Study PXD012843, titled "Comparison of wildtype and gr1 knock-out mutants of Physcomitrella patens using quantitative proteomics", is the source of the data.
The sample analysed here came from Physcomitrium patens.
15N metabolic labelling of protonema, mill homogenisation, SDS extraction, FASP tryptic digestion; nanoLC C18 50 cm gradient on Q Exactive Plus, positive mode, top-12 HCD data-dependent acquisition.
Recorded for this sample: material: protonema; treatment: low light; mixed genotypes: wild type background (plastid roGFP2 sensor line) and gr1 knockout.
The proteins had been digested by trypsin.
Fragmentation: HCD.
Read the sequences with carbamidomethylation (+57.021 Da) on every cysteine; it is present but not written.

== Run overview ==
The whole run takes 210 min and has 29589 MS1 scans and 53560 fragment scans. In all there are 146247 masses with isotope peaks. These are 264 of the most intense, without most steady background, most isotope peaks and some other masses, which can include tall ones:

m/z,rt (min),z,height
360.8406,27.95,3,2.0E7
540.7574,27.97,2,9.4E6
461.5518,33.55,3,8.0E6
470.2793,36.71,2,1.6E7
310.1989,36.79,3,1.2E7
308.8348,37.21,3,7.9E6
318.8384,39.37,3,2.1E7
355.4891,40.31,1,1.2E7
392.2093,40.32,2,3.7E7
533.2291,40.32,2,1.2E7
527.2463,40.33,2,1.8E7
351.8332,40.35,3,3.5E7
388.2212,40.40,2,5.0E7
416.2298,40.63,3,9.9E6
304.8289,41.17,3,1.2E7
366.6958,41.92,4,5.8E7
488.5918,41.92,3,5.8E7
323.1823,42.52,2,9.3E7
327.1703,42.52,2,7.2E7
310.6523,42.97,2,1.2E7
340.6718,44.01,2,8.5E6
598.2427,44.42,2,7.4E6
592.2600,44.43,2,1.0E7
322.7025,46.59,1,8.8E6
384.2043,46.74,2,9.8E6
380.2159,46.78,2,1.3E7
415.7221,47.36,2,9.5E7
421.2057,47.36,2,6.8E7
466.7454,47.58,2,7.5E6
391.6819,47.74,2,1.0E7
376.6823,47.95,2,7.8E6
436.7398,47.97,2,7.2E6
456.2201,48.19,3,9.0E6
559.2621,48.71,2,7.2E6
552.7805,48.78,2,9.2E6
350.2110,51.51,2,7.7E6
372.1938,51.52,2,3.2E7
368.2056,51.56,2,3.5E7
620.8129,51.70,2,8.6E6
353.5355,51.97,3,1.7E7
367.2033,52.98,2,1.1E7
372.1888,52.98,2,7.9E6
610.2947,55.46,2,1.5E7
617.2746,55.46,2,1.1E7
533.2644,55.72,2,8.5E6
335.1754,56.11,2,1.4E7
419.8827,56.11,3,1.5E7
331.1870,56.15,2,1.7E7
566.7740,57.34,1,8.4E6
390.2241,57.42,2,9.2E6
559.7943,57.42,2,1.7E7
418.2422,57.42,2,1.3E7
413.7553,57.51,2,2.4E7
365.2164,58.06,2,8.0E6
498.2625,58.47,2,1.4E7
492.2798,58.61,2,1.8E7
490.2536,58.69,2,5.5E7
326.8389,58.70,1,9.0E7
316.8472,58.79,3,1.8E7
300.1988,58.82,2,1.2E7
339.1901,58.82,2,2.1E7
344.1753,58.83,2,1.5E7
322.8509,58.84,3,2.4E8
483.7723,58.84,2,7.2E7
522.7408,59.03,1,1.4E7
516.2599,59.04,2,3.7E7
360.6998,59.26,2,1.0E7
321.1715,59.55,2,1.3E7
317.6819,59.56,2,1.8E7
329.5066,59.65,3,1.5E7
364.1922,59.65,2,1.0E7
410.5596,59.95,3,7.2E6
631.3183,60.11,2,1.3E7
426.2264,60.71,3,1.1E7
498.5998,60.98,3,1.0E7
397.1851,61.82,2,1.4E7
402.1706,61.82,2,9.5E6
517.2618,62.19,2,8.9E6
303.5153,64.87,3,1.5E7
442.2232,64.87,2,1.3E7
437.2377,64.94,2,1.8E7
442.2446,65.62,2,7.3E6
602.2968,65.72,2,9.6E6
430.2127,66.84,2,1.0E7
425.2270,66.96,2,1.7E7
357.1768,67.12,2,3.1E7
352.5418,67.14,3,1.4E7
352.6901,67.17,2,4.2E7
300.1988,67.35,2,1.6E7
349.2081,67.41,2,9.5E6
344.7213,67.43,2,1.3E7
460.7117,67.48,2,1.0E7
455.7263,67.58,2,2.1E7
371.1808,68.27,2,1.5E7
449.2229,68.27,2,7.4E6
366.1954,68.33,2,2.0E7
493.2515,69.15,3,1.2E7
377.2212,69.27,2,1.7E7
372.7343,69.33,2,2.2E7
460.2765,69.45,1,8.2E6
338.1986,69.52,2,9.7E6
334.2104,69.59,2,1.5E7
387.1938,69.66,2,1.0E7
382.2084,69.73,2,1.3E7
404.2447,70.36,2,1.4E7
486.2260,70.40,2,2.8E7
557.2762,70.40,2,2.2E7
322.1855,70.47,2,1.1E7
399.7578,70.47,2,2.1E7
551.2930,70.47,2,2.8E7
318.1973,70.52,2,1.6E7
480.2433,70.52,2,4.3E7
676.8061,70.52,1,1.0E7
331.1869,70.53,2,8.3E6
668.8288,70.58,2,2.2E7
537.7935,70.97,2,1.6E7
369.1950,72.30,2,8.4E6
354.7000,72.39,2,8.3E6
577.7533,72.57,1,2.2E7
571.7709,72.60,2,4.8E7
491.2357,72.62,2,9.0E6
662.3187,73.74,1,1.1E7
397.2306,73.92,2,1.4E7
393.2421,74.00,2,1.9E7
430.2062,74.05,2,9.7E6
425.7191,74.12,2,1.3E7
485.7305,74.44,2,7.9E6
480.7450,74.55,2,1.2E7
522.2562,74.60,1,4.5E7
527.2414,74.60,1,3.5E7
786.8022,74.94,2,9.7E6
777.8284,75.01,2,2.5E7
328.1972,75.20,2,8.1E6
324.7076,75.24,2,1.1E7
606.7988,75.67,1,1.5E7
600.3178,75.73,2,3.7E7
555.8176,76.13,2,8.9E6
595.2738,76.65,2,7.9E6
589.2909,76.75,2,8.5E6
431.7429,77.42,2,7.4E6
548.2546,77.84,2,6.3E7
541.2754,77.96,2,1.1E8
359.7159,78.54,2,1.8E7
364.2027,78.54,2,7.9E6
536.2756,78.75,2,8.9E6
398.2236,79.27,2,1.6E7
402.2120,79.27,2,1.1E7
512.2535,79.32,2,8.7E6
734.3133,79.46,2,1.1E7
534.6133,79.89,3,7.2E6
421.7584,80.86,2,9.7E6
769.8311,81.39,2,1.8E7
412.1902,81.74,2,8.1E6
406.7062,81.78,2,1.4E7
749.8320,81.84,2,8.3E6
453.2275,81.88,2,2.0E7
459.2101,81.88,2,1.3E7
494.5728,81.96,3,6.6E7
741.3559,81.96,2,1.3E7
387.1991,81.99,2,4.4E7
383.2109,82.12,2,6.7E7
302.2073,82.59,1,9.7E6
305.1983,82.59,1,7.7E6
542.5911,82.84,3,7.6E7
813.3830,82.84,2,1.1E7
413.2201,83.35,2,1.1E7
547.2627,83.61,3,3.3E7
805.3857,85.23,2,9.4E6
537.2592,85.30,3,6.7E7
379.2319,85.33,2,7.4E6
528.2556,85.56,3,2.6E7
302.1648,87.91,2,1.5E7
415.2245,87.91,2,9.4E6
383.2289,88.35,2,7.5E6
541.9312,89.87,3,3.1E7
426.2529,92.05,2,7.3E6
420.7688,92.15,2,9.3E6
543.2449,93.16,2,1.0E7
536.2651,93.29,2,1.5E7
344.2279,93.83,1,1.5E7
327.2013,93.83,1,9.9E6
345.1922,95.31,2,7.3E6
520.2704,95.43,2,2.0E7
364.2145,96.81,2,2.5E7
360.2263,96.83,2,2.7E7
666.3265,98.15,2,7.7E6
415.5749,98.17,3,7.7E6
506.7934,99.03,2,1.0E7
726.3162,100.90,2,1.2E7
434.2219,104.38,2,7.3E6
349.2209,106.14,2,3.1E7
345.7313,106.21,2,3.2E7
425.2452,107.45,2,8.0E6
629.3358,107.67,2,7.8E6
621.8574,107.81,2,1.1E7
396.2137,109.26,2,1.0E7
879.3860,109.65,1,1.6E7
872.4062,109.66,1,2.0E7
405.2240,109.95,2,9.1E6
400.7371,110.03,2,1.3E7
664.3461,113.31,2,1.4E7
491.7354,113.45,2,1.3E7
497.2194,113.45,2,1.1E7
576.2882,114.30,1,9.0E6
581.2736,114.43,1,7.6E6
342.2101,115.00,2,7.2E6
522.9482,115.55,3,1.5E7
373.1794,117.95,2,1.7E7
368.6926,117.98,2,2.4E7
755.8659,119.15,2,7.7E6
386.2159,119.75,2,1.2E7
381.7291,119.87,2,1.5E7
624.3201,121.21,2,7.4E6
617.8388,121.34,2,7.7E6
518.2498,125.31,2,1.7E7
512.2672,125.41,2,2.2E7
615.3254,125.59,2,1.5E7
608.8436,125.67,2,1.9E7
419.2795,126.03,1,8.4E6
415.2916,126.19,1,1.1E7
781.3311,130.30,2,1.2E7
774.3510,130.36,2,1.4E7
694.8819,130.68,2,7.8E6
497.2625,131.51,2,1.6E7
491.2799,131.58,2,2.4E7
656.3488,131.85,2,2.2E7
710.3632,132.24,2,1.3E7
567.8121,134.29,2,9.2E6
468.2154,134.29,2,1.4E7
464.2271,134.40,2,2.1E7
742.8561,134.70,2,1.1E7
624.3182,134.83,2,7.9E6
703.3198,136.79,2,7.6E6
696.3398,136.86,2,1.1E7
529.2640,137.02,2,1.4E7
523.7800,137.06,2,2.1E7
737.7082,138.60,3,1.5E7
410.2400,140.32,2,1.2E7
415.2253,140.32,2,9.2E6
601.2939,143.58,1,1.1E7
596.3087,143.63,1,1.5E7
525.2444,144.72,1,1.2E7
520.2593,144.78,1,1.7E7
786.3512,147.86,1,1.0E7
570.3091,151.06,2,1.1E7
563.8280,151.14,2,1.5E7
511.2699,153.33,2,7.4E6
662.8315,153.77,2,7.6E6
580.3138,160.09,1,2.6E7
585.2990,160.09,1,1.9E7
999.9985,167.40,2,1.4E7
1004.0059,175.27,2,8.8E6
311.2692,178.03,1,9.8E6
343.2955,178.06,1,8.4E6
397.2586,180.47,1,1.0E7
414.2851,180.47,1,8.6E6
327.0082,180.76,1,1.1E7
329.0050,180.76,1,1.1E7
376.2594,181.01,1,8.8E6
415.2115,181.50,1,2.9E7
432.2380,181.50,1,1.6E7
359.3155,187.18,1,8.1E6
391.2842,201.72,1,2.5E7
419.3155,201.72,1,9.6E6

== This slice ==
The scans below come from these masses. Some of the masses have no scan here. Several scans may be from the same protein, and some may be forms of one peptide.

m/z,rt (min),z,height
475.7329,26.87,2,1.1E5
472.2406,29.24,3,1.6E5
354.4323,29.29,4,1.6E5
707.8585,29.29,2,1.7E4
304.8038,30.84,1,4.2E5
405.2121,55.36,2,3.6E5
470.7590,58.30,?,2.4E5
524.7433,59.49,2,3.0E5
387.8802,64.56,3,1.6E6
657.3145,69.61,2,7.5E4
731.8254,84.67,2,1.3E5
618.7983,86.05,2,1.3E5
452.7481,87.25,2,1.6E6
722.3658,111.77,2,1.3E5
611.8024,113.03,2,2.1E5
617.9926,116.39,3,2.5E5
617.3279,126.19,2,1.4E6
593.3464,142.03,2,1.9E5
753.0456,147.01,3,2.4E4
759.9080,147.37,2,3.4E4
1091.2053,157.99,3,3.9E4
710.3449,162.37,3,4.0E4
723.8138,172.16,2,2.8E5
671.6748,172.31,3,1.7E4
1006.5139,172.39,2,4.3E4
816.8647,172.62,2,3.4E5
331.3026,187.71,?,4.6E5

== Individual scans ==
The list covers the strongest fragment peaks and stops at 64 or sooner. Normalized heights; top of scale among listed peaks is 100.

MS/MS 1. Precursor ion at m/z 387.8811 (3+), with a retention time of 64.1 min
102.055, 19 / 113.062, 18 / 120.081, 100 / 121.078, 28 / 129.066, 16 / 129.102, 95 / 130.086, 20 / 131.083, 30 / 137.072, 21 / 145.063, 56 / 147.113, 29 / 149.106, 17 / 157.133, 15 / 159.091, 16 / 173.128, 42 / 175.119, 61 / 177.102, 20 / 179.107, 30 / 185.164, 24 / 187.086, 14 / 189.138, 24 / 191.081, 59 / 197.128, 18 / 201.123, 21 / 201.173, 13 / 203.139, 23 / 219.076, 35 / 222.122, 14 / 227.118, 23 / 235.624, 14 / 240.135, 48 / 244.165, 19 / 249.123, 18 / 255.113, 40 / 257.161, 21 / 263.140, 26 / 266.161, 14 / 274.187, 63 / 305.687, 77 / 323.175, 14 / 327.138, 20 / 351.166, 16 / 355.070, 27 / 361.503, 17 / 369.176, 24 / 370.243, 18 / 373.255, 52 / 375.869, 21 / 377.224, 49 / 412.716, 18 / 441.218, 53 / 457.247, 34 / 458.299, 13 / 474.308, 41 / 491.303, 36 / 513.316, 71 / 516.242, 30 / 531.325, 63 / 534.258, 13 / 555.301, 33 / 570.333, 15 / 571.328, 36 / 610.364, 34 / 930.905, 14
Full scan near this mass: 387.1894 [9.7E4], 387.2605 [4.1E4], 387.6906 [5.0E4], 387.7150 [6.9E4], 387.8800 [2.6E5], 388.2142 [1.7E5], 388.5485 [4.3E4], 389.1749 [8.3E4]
Marked peaks: y1+ +R = 175.119; y2+ +V = 274.187; y3+ +V = 373.255; y4+ +T = 474.308; y5+ +G = 531.325; y5++ = 266.161; b4+ = 534.258; y2-NH3+ = 257.161; y5-H2O+ = 513.316; y6-H2O+ = 610.364; y6-H2O++ = 305.687; b2-H2O+ = 240.135; b3-H2O+ = 369.176; b4-H2O+ = 516.242; a1+ = 102.055; immonium F = 120.081
Top hit: EKEFPGTVVR
Reliability: 99%
Protein: 23 kDa subunit of oxygen evolving system of photosystem II (LOC112288622, A0A2K1JUF3)

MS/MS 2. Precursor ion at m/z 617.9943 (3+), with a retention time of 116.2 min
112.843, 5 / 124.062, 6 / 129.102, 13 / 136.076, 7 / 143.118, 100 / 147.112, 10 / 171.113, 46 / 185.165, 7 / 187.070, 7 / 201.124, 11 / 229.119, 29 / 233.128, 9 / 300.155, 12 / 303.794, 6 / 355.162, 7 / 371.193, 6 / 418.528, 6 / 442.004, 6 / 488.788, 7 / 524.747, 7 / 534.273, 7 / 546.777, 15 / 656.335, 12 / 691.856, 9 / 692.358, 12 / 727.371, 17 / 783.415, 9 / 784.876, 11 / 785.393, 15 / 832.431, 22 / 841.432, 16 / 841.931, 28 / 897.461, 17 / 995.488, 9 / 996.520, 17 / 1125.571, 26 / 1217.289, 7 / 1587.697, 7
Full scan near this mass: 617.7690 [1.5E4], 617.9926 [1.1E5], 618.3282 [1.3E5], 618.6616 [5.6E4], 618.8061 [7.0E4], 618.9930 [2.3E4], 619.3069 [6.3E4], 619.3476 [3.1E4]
Marked peaks: y1+ +K = 147.112; y6+ = 783.415; y7+ +N = 897.461; y8+ +V = 996.520; y9+ +E = 1125.571; y11++ +SV = 656.335; y12++ +A = 691.856; y13++ +A = 727.371; y14++ +D = 784.876; y15++ +L = 841.432; b2+ +AV = 171.113; y1-H2O+ = 129.102; y15-H2O++ = 832.431; a2+ = 143.118; int DA = 187.070; int LD-CO = 201.124; int LD = 229.119; int LDA = 300.155; int LDAA = 371.193; immonium Y = 136.076; y12++ M+1 = 692.358; y15++ M+1 = 841.931
Top hit: AVLDAASVEVNGRPYYK
Reliability: 99%
Protein: 23 kDa subunit of oxygen evolving system of photosystem II (LOC112288622, A0A2K1JUF3)

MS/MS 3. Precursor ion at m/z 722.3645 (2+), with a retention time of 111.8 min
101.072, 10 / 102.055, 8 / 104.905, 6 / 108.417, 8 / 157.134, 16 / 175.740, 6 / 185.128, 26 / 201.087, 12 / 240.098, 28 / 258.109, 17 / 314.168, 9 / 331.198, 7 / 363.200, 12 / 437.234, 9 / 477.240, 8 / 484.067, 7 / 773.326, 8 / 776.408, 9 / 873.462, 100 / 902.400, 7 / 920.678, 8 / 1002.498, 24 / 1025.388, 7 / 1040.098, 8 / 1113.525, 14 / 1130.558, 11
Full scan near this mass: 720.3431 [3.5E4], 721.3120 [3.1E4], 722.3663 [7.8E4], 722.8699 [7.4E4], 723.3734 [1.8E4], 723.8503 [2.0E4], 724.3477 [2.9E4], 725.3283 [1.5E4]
Marked peaks: y3+ +STR = 363.200; y4+ +N = 477.240; y6+ +WL = 776.408; y7+ +P = 873.462; y7++ = 437.234; y8+ +E = 1002.498; y9+ +Q = 1130.558; b2+ +LA = 185.128; b3+ +E = 314.168; y9-NH3+ = 1113.525; a2+ = 157.134; int AE = 201.087; int EQ-H2O = 240.098; int EQ = 258.109; immonium Q = 101.072; immonium E = 102.055
Top hit: LAEQEPWLNSTR
Reliability: 99%
Protein: ATP citrate synthase (LOC112275098, A9RFY5)

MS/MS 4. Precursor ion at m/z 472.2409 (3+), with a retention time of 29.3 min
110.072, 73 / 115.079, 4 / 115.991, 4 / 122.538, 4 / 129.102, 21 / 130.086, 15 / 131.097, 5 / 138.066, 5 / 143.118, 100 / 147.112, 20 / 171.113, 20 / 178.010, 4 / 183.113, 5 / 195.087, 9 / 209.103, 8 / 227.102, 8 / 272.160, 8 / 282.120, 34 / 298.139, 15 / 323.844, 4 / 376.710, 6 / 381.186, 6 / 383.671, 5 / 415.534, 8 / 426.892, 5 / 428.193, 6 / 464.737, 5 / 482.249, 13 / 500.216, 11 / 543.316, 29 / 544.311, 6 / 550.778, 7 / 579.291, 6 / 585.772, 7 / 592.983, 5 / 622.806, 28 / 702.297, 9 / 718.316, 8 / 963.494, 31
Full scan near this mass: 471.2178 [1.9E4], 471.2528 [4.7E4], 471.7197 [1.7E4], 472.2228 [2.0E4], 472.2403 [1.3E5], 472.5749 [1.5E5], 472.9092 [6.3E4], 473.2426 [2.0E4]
Marked peaks: y1+ +K = 147.112; y5+ = 543.316; y5++ = 272.160; y9+ = 963.494; y9++ = 482.249; y10++ +H = 550.778; y11++ +G = 579.291; y12++ +S = 622.806; b2+ +AV = 171.113; y1-H2O+ = 129.102; y1-NH3+ = 130.086; y2-NH3++ = 115.079; a2+ = 143.118; int GH = 195.087; int AH = 209.103; int PE = 227.102; int SGH = 282.120; int PEA = 298.139; int VSGH = 381.186; immonium H = 110.072
Top hit: AVSGHPDAHPEAVK
Reliability: 90%
Protein: Uncharacterized protein (LOC112285911, A9S9Q5)

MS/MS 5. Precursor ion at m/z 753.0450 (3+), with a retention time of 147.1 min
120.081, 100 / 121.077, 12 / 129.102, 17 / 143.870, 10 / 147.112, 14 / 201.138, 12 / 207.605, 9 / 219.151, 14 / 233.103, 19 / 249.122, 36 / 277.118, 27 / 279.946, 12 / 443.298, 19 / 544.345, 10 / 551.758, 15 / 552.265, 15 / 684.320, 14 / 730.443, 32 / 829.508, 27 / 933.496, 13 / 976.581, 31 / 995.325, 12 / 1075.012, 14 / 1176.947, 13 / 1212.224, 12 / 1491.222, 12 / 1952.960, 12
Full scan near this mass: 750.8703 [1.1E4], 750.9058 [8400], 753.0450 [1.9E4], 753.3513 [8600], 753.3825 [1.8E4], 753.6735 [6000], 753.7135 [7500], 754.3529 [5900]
Marked peaks: y1+ +K = 147.112; y4+ +PAK = 443.298; y5+ +T = 544.345; y7+ +SV = 730.443; y8+ +V = 829.508; y9+ +F = 976.581; y17++ = 933.496; b2+ +FE = 277.118; y1-H2O+ = 129.102; a2+ = 249.122; immonium F = 120.081
Top hit: FEDNFDATNNLFVSVTPAKK
Reliability: 90%
Protein: 23 kDa subunit of oxygen evolving system of photosystem II (LOC112288622, A0A2K1JUF3)

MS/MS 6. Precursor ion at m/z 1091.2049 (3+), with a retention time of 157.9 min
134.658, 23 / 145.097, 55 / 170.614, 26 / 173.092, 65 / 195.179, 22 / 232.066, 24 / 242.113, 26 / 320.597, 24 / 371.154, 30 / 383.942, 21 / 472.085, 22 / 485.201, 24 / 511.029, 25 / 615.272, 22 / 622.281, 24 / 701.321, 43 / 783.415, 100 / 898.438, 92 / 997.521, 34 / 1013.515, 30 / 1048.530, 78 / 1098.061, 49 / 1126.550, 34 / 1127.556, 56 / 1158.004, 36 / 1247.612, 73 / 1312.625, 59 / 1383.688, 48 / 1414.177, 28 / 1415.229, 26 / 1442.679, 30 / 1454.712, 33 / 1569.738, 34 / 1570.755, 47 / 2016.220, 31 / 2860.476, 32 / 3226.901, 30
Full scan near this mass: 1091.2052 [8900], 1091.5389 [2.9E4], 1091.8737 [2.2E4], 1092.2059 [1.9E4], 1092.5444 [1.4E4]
Marked peaks: y6+ = 783.415; y7+ +N[+0.9840] = 898.438; y8+ +V = 997.521; y9+ +E = 1126.550; y12+ +ASV = 1383.688; y13+ +A = 1454.712; y14+ +D = 1569.738; y20++ = 1048.530; y21++ +V = 1098.061; y24++ +NNA = 1247.612; b2+ +TA = 173.092; b3-H2O+ = 242.113; b4-H2O+ = 371.154; b6-H2O+ = 485.201; a2+ = 145.097; y14+ M+1 = 1570.755
Top hit: TASEGGFQNNAVATAAVLDAASVEVN[+0.9840]GRPYYK
Reliability: 90%
Protein: 23 kDa subunit of oxygen evolving system of photosystem II (LOC112288622, A0A2K1JUF3)

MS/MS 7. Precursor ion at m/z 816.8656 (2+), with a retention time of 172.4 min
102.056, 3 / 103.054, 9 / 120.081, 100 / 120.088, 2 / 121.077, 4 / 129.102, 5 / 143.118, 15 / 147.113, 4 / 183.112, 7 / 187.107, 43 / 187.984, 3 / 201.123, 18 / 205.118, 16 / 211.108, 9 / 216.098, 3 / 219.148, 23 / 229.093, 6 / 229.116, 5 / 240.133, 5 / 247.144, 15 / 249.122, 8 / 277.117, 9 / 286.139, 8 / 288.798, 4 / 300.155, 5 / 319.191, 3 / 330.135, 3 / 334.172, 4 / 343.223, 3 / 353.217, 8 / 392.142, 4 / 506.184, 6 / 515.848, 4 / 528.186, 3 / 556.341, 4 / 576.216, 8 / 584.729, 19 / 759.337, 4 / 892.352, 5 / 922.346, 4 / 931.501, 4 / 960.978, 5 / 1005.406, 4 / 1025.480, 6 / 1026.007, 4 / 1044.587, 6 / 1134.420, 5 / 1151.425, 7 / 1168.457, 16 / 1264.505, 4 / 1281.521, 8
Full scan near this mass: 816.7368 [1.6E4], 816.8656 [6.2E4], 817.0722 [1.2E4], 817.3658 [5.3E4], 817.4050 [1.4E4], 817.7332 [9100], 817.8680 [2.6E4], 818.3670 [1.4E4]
Marked peaks: y2+ +VS = 205.118; b2+ +FE = 277.117; b3+ +D = 392.142; b4+ +N = 506.184; b10+ = 1168.457; b11+ +L = 1281.521; y2-H2O+ = 187.107; y3-H2O+ = 334.172; b8-H2O+ = 922.346; b10-NH3+ = 1151.425; b11-NH3+ = 1264.505; a2+ = 249.122; int TN = 216.098; int FV-CO = 219.148; int NN = 229.093; int FV = 247.144; immonium E = 102.056; immonium F = 120.081
Top hit: FEDNFDATNNLFVS
Reliability: 90%
Protein: 23 kDa subunit of oxygen evolving system of photosystem II (LOC112288622, A0A2K1JUF3)

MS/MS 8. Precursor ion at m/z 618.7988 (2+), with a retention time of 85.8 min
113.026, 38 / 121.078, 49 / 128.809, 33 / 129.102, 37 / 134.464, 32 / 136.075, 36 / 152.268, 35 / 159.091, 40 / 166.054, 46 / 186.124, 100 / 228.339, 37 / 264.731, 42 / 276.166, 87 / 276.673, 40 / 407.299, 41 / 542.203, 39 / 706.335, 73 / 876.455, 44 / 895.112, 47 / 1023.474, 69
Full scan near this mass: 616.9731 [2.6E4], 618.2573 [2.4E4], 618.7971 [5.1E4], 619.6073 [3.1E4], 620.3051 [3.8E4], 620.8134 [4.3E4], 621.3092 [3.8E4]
Marked peaks: y2+ +TR = 276.166; y6+ = 706.335; y8+ +GI = 876.455; y9+ +M[+15.9949] = 1023.474; a2+ = 186.124
Top hit: NVM[+15.9949]GISDIDTR
Reliability: 90%
Protein: Carbamoyl phosphate synthase small chain, chloroplastic (LOC112285193, A0A2K1KB00)

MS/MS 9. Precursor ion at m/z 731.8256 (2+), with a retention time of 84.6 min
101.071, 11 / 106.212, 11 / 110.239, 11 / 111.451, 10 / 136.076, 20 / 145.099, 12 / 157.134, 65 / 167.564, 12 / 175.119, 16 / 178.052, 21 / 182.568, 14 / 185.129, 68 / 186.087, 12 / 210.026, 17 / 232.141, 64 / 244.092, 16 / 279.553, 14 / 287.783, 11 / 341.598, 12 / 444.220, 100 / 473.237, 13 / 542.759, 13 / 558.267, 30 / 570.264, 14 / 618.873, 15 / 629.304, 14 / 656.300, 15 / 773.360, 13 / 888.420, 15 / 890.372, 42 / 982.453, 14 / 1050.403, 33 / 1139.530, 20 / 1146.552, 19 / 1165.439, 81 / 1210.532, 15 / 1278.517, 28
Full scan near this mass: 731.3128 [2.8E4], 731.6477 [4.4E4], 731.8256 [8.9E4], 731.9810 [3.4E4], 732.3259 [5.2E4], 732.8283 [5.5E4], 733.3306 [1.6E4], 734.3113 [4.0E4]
Marked peaks: y1+ +R = 175.119; y2+ +G = 232.141; y4+ +PD = 444.220; y5+ +N = 558.267; y6+ +A = 629.304; y8+ +CT = 890.372; y9+ +C = 1050.403; y10+ +D = 1165.439; y11+ +I = 1278.517; b2+ +AL = 185.129; a2+ = 157.134; int AN = 186.087
Top hit: ALIDCCTANPDGR
Reliability: 99%
Protein: ATP citrate synthase (LOC112275098, A9RFY5)

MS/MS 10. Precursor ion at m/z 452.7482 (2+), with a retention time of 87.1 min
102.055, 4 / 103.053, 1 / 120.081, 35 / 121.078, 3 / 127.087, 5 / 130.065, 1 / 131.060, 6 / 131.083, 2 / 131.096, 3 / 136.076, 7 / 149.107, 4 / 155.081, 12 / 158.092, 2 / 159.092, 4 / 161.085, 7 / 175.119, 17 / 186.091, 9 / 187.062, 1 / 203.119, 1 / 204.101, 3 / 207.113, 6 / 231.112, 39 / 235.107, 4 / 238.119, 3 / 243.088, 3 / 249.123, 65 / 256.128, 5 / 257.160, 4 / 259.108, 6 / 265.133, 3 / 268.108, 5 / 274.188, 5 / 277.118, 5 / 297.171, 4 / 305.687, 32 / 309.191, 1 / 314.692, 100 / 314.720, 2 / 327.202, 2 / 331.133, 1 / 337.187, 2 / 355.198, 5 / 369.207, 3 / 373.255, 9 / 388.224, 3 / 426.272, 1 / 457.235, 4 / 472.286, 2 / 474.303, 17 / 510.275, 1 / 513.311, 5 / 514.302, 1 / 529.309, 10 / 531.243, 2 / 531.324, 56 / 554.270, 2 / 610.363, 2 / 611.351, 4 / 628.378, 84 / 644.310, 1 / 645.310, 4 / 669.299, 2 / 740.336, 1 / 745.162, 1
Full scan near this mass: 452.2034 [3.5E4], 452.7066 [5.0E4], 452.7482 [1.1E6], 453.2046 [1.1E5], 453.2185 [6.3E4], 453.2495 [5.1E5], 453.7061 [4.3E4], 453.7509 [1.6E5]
Compared with scan 1, the neutral mass is about 257.14 Da lighter. The peaks in common include scan 1's y1+, y2+, y3+, y4+ and y5+. Moved by the same mass: scan 1's b4+ to 277.118 (b2+ here).
Marked peaks: y1+ +R = 175.119; y2+ +V = 274.188; y3+ +V = 373.255; y4+ +T = 474.303; y5+ +G = 531.324; y6+ +P = 628.378; y6++ = 314.692; y7++ +F = 388.224; b2+ +EF = 277.118; y1-NH3+ = 158.092; y2-NH3+ = 257.160; y5-H2O+ = 513.311; y5-NH3+ = 514.302; y6-H2O+ = 610.363; y6-NH3+ = 611.351; y6-H2O++ = 305.687; b2-H2O+ = 259.108; a1+ = 102.055; a2+ = 249.123; int PG-CO = 127.087; int PG = 155.081; int PGT-H2O = 238.119; int PGT = 256.128; int PGTV = 355.198; immonium F = 120.081
Top hit: EFPGTVVR
Reliability: 99%
Protein: 23 kDa subunit of oxygen evolving system of photosystem II (LOC112288622, A0A2K1JUF3)

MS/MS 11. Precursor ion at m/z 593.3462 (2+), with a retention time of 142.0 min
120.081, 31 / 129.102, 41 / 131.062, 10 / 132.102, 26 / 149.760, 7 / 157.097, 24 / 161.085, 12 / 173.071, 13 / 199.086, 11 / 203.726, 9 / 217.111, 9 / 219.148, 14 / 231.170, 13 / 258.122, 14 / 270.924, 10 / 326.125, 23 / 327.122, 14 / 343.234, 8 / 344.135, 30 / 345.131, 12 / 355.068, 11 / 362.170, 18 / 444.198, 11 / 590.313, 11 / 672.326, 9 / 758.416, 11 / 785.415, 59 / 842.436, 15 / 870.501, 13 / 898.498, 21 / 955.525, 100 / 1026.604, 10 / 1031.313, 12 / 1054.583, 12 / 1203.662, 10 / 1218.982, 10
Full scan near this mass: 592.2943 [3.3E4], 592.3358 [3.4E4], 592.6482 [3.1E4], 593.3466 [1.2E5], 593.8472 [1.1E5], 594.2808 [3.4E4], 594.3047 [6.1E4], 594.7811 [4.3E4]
Marked peaks: y1+ +L = 132.102; y2+ +V = 231.170; b6+ = 672.326; b7+ +L = 785.415; b8+ +I = 898.498; b9+ +G = 955.525; b10+ +V = 1054.583; a8+ = 870.501
Top hit: LREEGSLIGVL
Reliability: 99%
Protein: Carbamoyl phosphate synthase small chain, chloroplastic (LOC112285193, A0A2K1KB00)

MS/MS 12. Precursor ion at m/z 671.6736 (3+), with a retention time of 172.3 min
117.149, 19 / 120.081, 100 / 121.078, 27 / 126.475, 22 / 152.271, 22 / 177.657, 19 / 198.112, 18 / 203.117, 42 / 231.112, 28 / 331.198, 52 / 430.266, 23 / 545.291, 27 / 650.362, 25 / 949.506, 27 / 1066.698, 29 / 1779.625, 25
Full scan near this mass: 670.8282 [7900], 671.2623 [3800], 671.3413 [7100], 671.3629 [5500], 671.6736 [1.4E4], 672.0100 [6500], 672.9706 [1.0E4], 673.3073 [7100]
Marked peaks: y3+ +PSK = 331.198; y4+ +V = 430.266; y5+ +D = 545.291; y9+ = 949.506; immonium F = 120.081
Top hit: QTGFTPFIGN[+0.9840]GFSLDVPSK
Reliability: 50%
Other candidates: QTGFTPFIGNGFSLDVPSK with an M+1 precursor (prob. 5%)
A deamidated peptide is hard to tell from a heavier isotope of the unmodified one.
Protein: 23 kDa subunit of oxygen evolving system of photosystem II (LOC112288622, A0A2K1JUF3), if the peptide is right

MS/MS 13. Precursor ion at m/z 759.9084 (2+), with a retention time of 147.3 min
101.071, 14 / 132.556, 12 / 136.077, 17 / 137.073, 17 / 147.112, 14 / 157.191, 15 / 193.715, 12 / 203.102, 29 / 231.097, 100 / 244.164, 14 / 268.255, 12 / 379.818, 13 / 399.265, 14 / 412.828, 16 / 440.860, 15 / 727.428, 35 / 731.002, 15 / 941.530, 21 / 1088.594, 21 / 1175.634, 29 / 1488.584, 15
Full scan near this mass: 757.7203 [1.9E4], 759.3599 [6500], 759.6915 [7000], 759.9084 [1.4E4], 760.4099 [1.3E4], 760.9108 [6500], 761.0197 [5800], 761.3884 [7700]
Marked peaks: y1+ +K = 147.112; y2+ +P = 244.164; y7+ = 727.428; y9+ +DV = 941.530; y10+ +F = 1088.594; y11+ +S = 1175.634; b2+ +TE = 231.097; a2+ = 203.102
Top hit: TEISFDVPATTLPK
Reliability: 99%
Protein: Outer envelope pore protein 37, chloroplastic (LOC112279953, A0A2K1KT38)

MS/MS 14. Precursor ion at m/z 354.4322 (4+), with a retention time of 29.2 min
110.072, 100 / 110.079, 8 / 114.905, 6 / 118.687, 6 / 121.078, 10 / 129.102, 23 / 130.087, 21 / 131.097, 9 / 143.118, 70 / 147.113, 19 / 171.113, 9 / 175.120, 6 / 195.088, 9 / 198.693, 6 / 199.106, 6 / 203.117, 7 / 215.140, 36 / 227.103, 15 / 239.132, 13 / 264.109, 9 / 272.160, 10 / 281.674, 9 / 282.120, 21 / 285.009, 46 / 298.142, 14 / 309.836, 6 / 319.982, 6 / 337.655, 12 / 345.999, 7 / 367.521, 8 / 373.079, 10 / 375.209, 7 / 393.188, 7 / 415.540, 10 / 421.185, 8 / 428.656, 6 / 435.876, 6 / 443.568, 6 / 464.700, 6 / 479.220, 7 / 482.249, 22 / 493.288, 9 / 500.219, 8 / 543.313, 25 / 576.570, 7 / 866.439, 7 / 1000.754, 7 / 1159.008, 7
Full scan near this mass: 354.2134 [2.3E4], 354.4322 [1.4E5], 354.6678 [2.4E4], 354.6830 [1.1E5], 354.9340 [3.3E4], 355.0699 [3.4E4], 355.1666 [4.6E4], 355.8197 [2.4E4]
Same neutral mass as scan 4, at another charge and at about the same time. Recurring here: scan 4's b2+, y1+, y5+, y5++ and y9++.
Marked peaks: y1+ +K = 147.113; y5+ = 543.313; y5++ = 272.160; y8+ +DAH = 866.439; y9++ +P = 482.249; y10+++ +H = 367.521; y12+++ +SG = 415.540; b2+ +AV = 171.113; y1-H2O+ = 129.102; y1-NH3+ = 130.087; a2+ = 143.118; int GH = 195.088; int PE-CO = 199.106; int PE = 227.103; int SGH-H2O = 264.109; int SGH = 282.120; int PEA = 298.142; int HPDA = 421.185; immonium H = 110.072
Top hit: AVSGHPDAHPEAVK
Reliability: 90%
Protein: Uncharacterized protein (LOC112285911, A9S9Q5)

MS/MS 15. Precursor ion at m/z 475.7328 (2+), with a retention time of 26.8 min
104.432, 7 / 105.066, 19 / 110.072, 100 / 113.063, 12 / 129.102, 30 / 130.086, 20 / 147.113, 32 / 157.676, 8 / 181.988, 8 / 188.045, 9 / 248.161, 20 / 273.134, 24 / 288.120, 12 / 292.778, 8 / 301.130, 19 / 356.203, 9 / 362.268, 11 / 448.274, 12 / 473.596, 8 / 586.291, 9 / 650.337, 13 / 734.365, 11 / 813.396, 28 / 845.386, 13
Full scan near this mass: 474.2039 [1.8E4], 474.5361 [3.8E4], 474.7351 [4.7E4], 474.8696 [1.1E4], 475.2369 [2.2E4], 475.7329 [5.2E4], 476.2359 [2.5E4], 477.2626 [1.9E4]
Marked peaks: y1+ +K = 147.113; y2+ +T = 248.161; y4+ +LS = 448.274; y6+ +SD = 650.337; y7+ +Y = 813.396; b2+ +HY = 301.130; y1-H2O+ = 129.102; y1-NH3+ = 130.086; a2+ = 273.134; immonium H = 110.072
Top hit: HYSDLSTK
Reliability: 99%
Protein: Nucleoside diphosphate kinase (LOC112279074, A9T4T4)

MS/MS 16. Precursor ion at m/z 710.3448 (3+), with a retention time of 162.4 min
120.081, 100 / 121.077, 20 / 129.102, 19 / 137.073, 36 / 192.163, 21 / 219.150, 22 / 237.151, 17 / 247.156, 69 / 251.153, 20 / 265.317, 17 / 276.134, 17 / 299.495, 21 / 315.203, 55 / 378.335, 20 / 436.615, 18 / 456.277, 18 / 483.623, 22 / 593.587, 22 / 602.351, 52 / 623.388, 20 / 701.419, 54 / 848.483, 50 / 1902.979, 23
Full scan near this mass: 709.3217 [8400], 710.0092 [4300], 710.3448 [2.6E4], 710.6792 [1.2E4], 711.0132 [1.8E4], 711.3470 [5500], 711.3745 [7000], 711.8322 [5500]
Compared with scan 5, this peptide measures about 128.10 Da lighter. Shifted by that mass: that scan's y4+ to 315.203 (y3+ here), y7+ to 602.351 (y6+ here), y8+ to 701.419 (y7+ here), y9+ to 848.483 (y8+ here).
Marked peaks: y3+ +PAK = 315.203; y6+ +SVT = 602.351; y7+ +V = 701.419; y8+ +F = 848.483; y1-H2O+ = 129.102; immonium F = 120.081
Top hit: FEDNFDATNNLFVSVTPAK
Reliability: 60%
Protein: 23 kDa subunit of oxygen evolving system of photosystem II (LOC112288622, A0A2K1JUF3), if the peptide is right

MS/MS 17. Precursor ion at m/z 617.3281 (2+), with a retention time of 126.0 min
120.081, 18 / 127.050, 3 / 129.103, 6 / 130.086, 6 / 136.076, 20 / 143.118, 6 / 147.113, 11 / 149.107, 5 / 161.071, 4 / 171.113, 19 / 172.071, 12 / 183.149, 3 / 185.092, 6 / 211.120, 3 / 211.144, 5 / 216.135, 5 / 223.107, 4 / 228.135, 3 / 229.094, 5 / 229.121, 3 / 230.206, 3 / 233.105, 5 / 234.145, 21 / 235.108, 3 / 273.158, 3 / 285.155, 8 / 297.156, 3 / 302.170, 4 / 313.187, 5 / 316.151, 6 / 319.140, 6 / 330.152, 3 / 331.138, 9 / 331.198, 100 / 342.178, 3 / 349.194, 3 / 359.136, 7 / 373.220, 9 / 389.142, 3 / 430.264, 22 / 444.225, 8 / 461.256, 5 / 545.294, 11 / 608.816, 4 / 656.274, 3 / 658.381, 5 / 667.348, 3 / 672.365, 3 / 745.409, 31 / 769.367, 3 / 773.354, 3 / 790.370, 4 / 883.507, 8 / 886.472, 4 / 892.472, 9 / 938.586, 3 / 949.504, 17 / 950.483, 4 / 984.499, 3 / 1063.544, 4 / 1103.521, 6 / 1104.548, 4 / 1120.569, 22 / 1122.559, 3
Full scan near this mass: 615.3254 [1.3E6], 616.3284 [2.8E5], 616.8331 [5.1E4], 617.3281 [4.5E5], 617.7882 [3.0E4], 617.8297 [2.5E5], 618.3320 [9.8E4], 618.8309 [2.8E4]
Marked peaks: y1+ +K = 147.113; y2+ +S = 234.145; y3+ +P = 331.198; y4+ +V = 430.264; y5+ +D = 545.294; y6+ +L = 658.381; y7+ +S = 745.409; y8+ +F = 892.472; y9+ +G = 949.504; y10+ +N = 1063.544; y11+ +G = 1120.569; b2+ +IG = 171.113; b3+ +N = 285.155; b4+ +G = 342.178; y1-H2O+ = 129.103; y1-NH3+ = 130.086; y2-H2O+ = 216.135; y3-H2O+ = 313.187; a2+ = 143.118; parent-NH3++ = 608.816; int GN = 172.071; int PS = 185.092; int GNG = 229.094; int LD = 229.121; int FS = 235.108; int SLD = 316.151; int NGF = 319.140; immonium F = 120.081
Top hit: IGNGFSLDVPSK
Reliability: 99%
Protein: 23 kDa subunit of oxygen evolving system of photosystem II (LOC112288622, A0A2K1JUF3)

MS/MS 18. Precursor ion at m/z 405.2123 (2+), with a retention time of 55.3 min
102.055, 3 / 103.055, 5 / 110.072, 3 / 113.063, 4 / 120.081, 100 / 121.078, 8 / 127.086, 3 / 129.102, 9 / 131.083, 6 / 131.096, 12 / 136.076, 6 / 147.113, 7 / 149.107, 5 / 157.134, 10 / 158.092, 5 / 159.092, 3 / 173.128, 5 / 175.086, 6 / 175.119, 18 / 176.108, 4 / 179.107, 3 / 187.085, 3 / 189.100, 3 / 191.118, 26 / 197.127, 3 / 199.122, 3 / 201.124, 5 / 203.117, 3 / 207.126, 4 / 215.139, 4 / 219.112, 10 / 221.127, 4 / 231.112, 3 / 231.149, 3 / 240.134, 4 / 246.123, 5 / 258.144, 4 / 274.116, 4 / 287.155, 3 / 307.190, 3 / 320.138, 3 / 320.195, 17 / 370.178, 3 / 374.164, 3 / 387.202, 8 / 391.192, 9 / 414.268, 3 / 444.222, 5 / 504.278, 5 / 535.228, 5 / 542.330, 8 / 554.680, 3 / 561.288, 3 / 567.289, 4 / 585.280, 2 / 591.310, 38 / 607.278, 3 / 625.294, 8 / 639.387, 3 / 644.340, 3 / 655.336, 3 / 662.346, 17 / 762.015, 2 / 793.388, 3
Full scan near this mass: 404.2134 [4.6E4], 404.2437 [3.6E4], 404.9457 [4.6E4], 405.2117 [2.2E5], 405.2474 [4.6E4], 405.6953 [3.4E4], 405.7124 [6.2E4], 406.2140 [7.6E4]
Marked peaks: y1+ +R = 175.119; y3+ +SE = 391.192; y4+ +I = 504.278; y5+ +S = 591.310; y6+ +A = 662.346; b2+ +FA = 219.112; y1-NH3+ = 158.092; y3-NH3+ = 374.164; y5-H2O++ = 287.155; y6-H2O+ = 644.340; a2+ = 191.118; int SI-CO = 173.128; int SI = 201.124; immonium E = 102.055; immonium F = 120.081
Top hit: FASISER
Reliability: 90%
Protein: Succinate dehydrogenase subunit 6, mitochondrial (LOC112285007, A9U0W1)

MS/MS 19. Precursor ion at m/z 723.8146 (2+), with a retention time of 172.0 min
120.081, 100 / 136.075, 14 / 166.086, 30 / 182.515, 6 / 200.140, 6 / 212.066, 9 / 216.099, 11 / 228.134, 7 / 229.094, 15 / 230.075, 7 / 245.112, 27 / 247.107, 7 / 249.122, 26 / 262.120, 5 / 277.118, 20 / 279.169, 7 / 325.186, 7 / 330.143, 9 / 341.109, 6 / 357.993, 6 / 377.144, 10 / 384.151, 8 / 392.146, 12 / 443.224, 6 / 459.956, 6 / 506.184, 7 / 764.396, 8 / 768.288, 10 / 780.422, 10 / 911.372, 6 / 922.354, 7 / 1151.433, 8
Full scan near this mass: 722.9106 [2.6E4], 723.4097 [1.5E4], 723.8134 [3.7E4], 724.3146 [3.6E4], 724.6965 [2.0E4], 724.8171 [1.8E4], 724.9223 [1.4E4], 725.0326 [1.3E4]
Relative to scan 7, the neutral mass is about 186.10 Da lighter. Shared peaks include scan 7's b2+, b3+ and b4+.
Marked peaks: y1+ +F = 166.086; y2+ +L = 279.169; b2+ +FE = 277.118; b3+ +D = 392.146; b4+ +N = 506.184; b6+ +FD = 768.288; b8-H2O+ = 922.354; b10-NH3+ = 1151.433; a2+ = 249.122; int NL-CO = 200.140; int TN = 216.099; int NL = 228.134; int NN = 229.094; int DN = 230.075; int NF = 262.120; int TNN = 330.143; int DNF = 377.144; int TNNL = 443.224; immonium F = 120.081
Top hit: FEDNFDATNNLF
Reliability: 99%
Protein: 23 kDa subunit of oxygen evolving system of photosystem II (LOC112288622, A0A2K1JUF3)

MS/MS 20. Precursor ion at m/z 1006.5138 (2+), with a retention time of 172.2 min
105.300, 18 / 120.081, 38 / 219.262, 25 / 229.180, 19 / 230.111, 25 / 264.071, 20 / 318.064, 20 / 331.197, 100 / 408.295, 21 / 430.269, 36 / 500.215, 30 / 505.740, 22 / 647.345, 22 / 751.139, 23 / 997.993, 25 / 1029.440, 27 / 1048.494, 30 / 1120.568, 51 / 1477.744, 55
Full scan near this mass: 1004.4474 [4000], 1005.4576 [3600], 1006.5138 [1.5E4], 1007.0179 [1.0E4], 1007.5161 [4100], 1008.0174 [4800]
Relative to scan 17, this peptide measures about 778.37 Da heavier. Shared peaks include scan 17's y3+, y4+ and y11+.
Marked peaks: y3+ +PSK = 331.197; y4+ +V = 430.269; y11+ = 1120.568; y14+ +PFI = 1477.744; b2+ +QT = 230.111; parent-NH3++ = 997.993; immonium F = 120.081
Top hit: QTGFTPFIGNGFSLDVPSK
Reliability: 90%
Protein: 23 kDa subunit of oxygen evolving system of photosystem II (LOC112288622, A0A2K1JUF3)

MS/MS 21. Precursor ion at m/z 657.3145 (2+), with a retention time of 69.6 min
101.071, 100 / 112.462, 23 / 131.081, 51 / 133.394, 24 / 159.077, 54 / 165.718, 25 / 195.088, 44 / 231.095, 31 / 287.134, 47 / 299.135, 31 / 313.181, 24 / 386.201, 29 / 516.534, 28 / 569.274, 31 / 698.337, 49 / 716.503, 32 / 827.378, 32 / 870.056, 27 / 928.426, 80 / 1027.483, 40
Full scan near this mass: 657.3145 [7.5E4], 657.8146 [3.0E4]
Marked peaks: y6+ = 698.337; y7+ +E = 827.378; y8+ +T = 928.426; y9+ +V = 1027.483; b2+ +SA = 159.077; b3+ +Q = 287.134; b4+ +V = 386.201; y10-H2O++ = 569.274; a2+ = 131.081; int TE = 231.095; immonium Q = 101.071
Top hit: SAQVTESTDFTK
Reliability: 90%
Protein: ATP citrate synthase (LOC112275098, A9RFY5)

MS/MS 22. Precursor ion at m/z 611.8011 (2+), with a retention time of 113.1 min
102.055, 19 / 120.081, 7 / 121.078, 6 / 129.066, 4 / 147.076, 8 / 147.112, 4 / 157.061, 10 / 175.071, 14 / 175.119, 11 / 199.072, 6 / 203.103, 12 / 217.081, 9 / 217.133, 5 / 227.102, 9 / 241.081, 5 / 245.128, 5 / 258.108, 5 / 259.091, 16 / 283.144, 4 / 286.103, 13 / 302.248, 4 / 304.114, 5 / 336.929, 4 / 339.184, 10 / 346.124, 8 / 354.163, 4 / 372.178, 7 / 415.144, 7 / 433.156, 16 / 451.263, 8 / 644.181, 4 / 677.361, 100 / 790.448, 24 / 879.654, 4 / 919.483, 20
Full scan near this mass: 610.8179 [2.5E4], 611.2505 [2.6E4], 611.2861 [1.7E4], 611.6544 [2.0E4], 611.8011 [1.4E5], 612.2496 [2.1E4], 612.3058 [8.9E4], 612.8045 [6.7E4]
Marked peaks: y1+ +R = 175.119; y3+ +YL = 451.263; y5+ +PE = 677.361; y5++ = 339.184; y6+ +L = 790.448; y7+ +E = 919.483; b2+ +SS = 175.071; b3+ +E = 304.114; b4+ +E = 433.156; b2-H2O+ = 157.061; b3-H2O+ = 286.103; b4-H2O+ = 415.144; a2+ = 147.076; int SE-H2O = 199.072; int SE = 217.081; int PE = 227.102; int EE-H2O = 241.081; int EE = 259.091; int SEE = 346.124; int EEL-H2O = 354.163; int EEL = 372.178; immonium E = 102.055
Top hit: SSEELPEYLR
Reliability: 99%
Protein: Carbamoyl phosphate synthase small chain, chloroplastic (LOC112285193, A0A2K1KB00)

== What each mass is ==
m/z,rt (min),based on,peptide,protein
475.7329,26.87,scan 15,HYSDLSTK,Nucleoside diphosphate kinase (A9T4T4)
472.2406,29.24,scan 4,AVSGHPDAHPEAVK,Uncharacterized protein (A9S9Q5)
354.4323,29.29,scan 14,AVSGHPDAHPEAVK,Uncharacterized protein (A9S9Q5)
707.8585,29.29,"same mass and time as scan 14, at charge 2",AVSGHPDAHPEAVK,Uncharacterized protein (A9S9Q5)
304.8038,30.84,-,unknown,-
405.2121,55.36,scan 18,FASISER,"Succinate dehydrogenase subunit 6, mitochondrial (A9U0W1)"
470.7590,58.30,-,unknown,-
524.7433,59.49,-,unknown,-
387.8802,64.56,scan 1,EKEFPGTVVR,23 kDa subunit of oxygen evolving system of photosystem II (A0A2K1JUF3)
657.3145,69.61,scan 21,SAQVTESTDFTK,ATP citrate synthase (A9RFY5)
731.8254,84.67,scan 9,ALIDCCTANPDGR,ATP citrate synthase (A9RFY5)
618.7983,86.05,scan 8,NVM[+15.9949]GISDIDTR,"Carbamoyl phosphate synthase small chain, chloroplastic (A0A2K1KB00)"
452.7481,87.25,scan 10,EFPGTVVR,23 kDa subunit of oxygen evolving system of photosystem II (A0A2K1JUF3)
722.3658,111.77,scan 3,LAEQEPWLNSTR,ATP citrate synthase (A9RFY5)
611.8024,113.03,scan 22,SSEELPEYLR,"Carbamoyl phosphate synthase small chain, chloroplastic (A0A2K1KB00)"
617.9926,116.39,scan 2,AVLDAASVEVNGRPYYK,23 kDa subunit of oxygen evolving system of photosystem II (A0A2K1JUF3)
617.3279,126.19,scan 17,IGNGFSLDVPSK,23 kDa subunit of oxygen evolving system of photosystem II (A0A2K1JUF3)
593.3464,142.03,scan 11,LREEGSLIGVL,"Carbamoyl phosphate synthase small chain, chloroplastic (A0A2K1KB00)"
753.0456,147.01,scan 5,FEDNFDATNNLFVSVTPAKK,23 kDa subunit of oxygen evolving system of photosystem II (A0A2K1JUF3)
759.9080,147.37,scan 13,TEISFDVPATTLPK,"Outer envelope pore protein 37, chloroplastic (A0A2K1KT38)"
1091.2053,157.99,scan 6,TASEGGFQNNAVATAAVLDAASVEVN[+0.9840]GRPYYK,23 kDa subunit of oxygen evolving system of photosystem II (A0A2K1JUF3)
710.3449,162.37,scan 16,FEDNFDATNNLFVSVTPAK (uncertain),"23 kDa subunit of oxygen evolving system of photosystem II (A0A2K1JUF3), if the peptide is right"
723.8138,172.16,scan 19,FEDNFDATNNLF,23 kDa subunit of oxygen evolving system of photosystem II (A0A2K1JUF3)
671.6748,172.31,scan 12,QTGFTPFIGN[+0.9840]GFSLDVPSK (uncertain),"23 kDa subunit of oxygen evolving system of photosystem II (A0A2K1JUF3), if the peptide is right"
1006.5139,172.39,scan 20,QTGFTPFIGNGFSLDVPSK,23 kDa subunit of oxygen evolving system of photosystem II (A0A2K1JUF3)
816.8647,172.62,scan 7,FEDNFDATNNLFVS,23 kDa subunit of oxygen evolving system of photosystem II (A0A2K1JUF3)
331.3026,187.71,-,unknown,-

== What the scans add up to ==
- Scans 1, 2, 5, 6, 7, 10, 17, 19 and 20: 9 peptides of 23 kDa subunit of oxygen evolving system of photosystem II (LOC112288622, A0A2K1JUF3). These scans cover residues 99-117, 123-152 and 181-212 of its 270 residues. Scans 12 and 16 may belong here too.
- Scans 3, 9 and 21: 3 peptides of ATP citrate synthase (LOC112275098, A9RFY5). These scans cover residues 31-54 and 320-332 of its 424 residues.
- Scans 8, 11 and 22: 3 peptides of Carbamoyl phosphate synthase small chain, chloroplastic (LOC112285193, A0A2K1KB00). These scans cover residues 183-192, 195-205 and 211-221 of its 468 residues.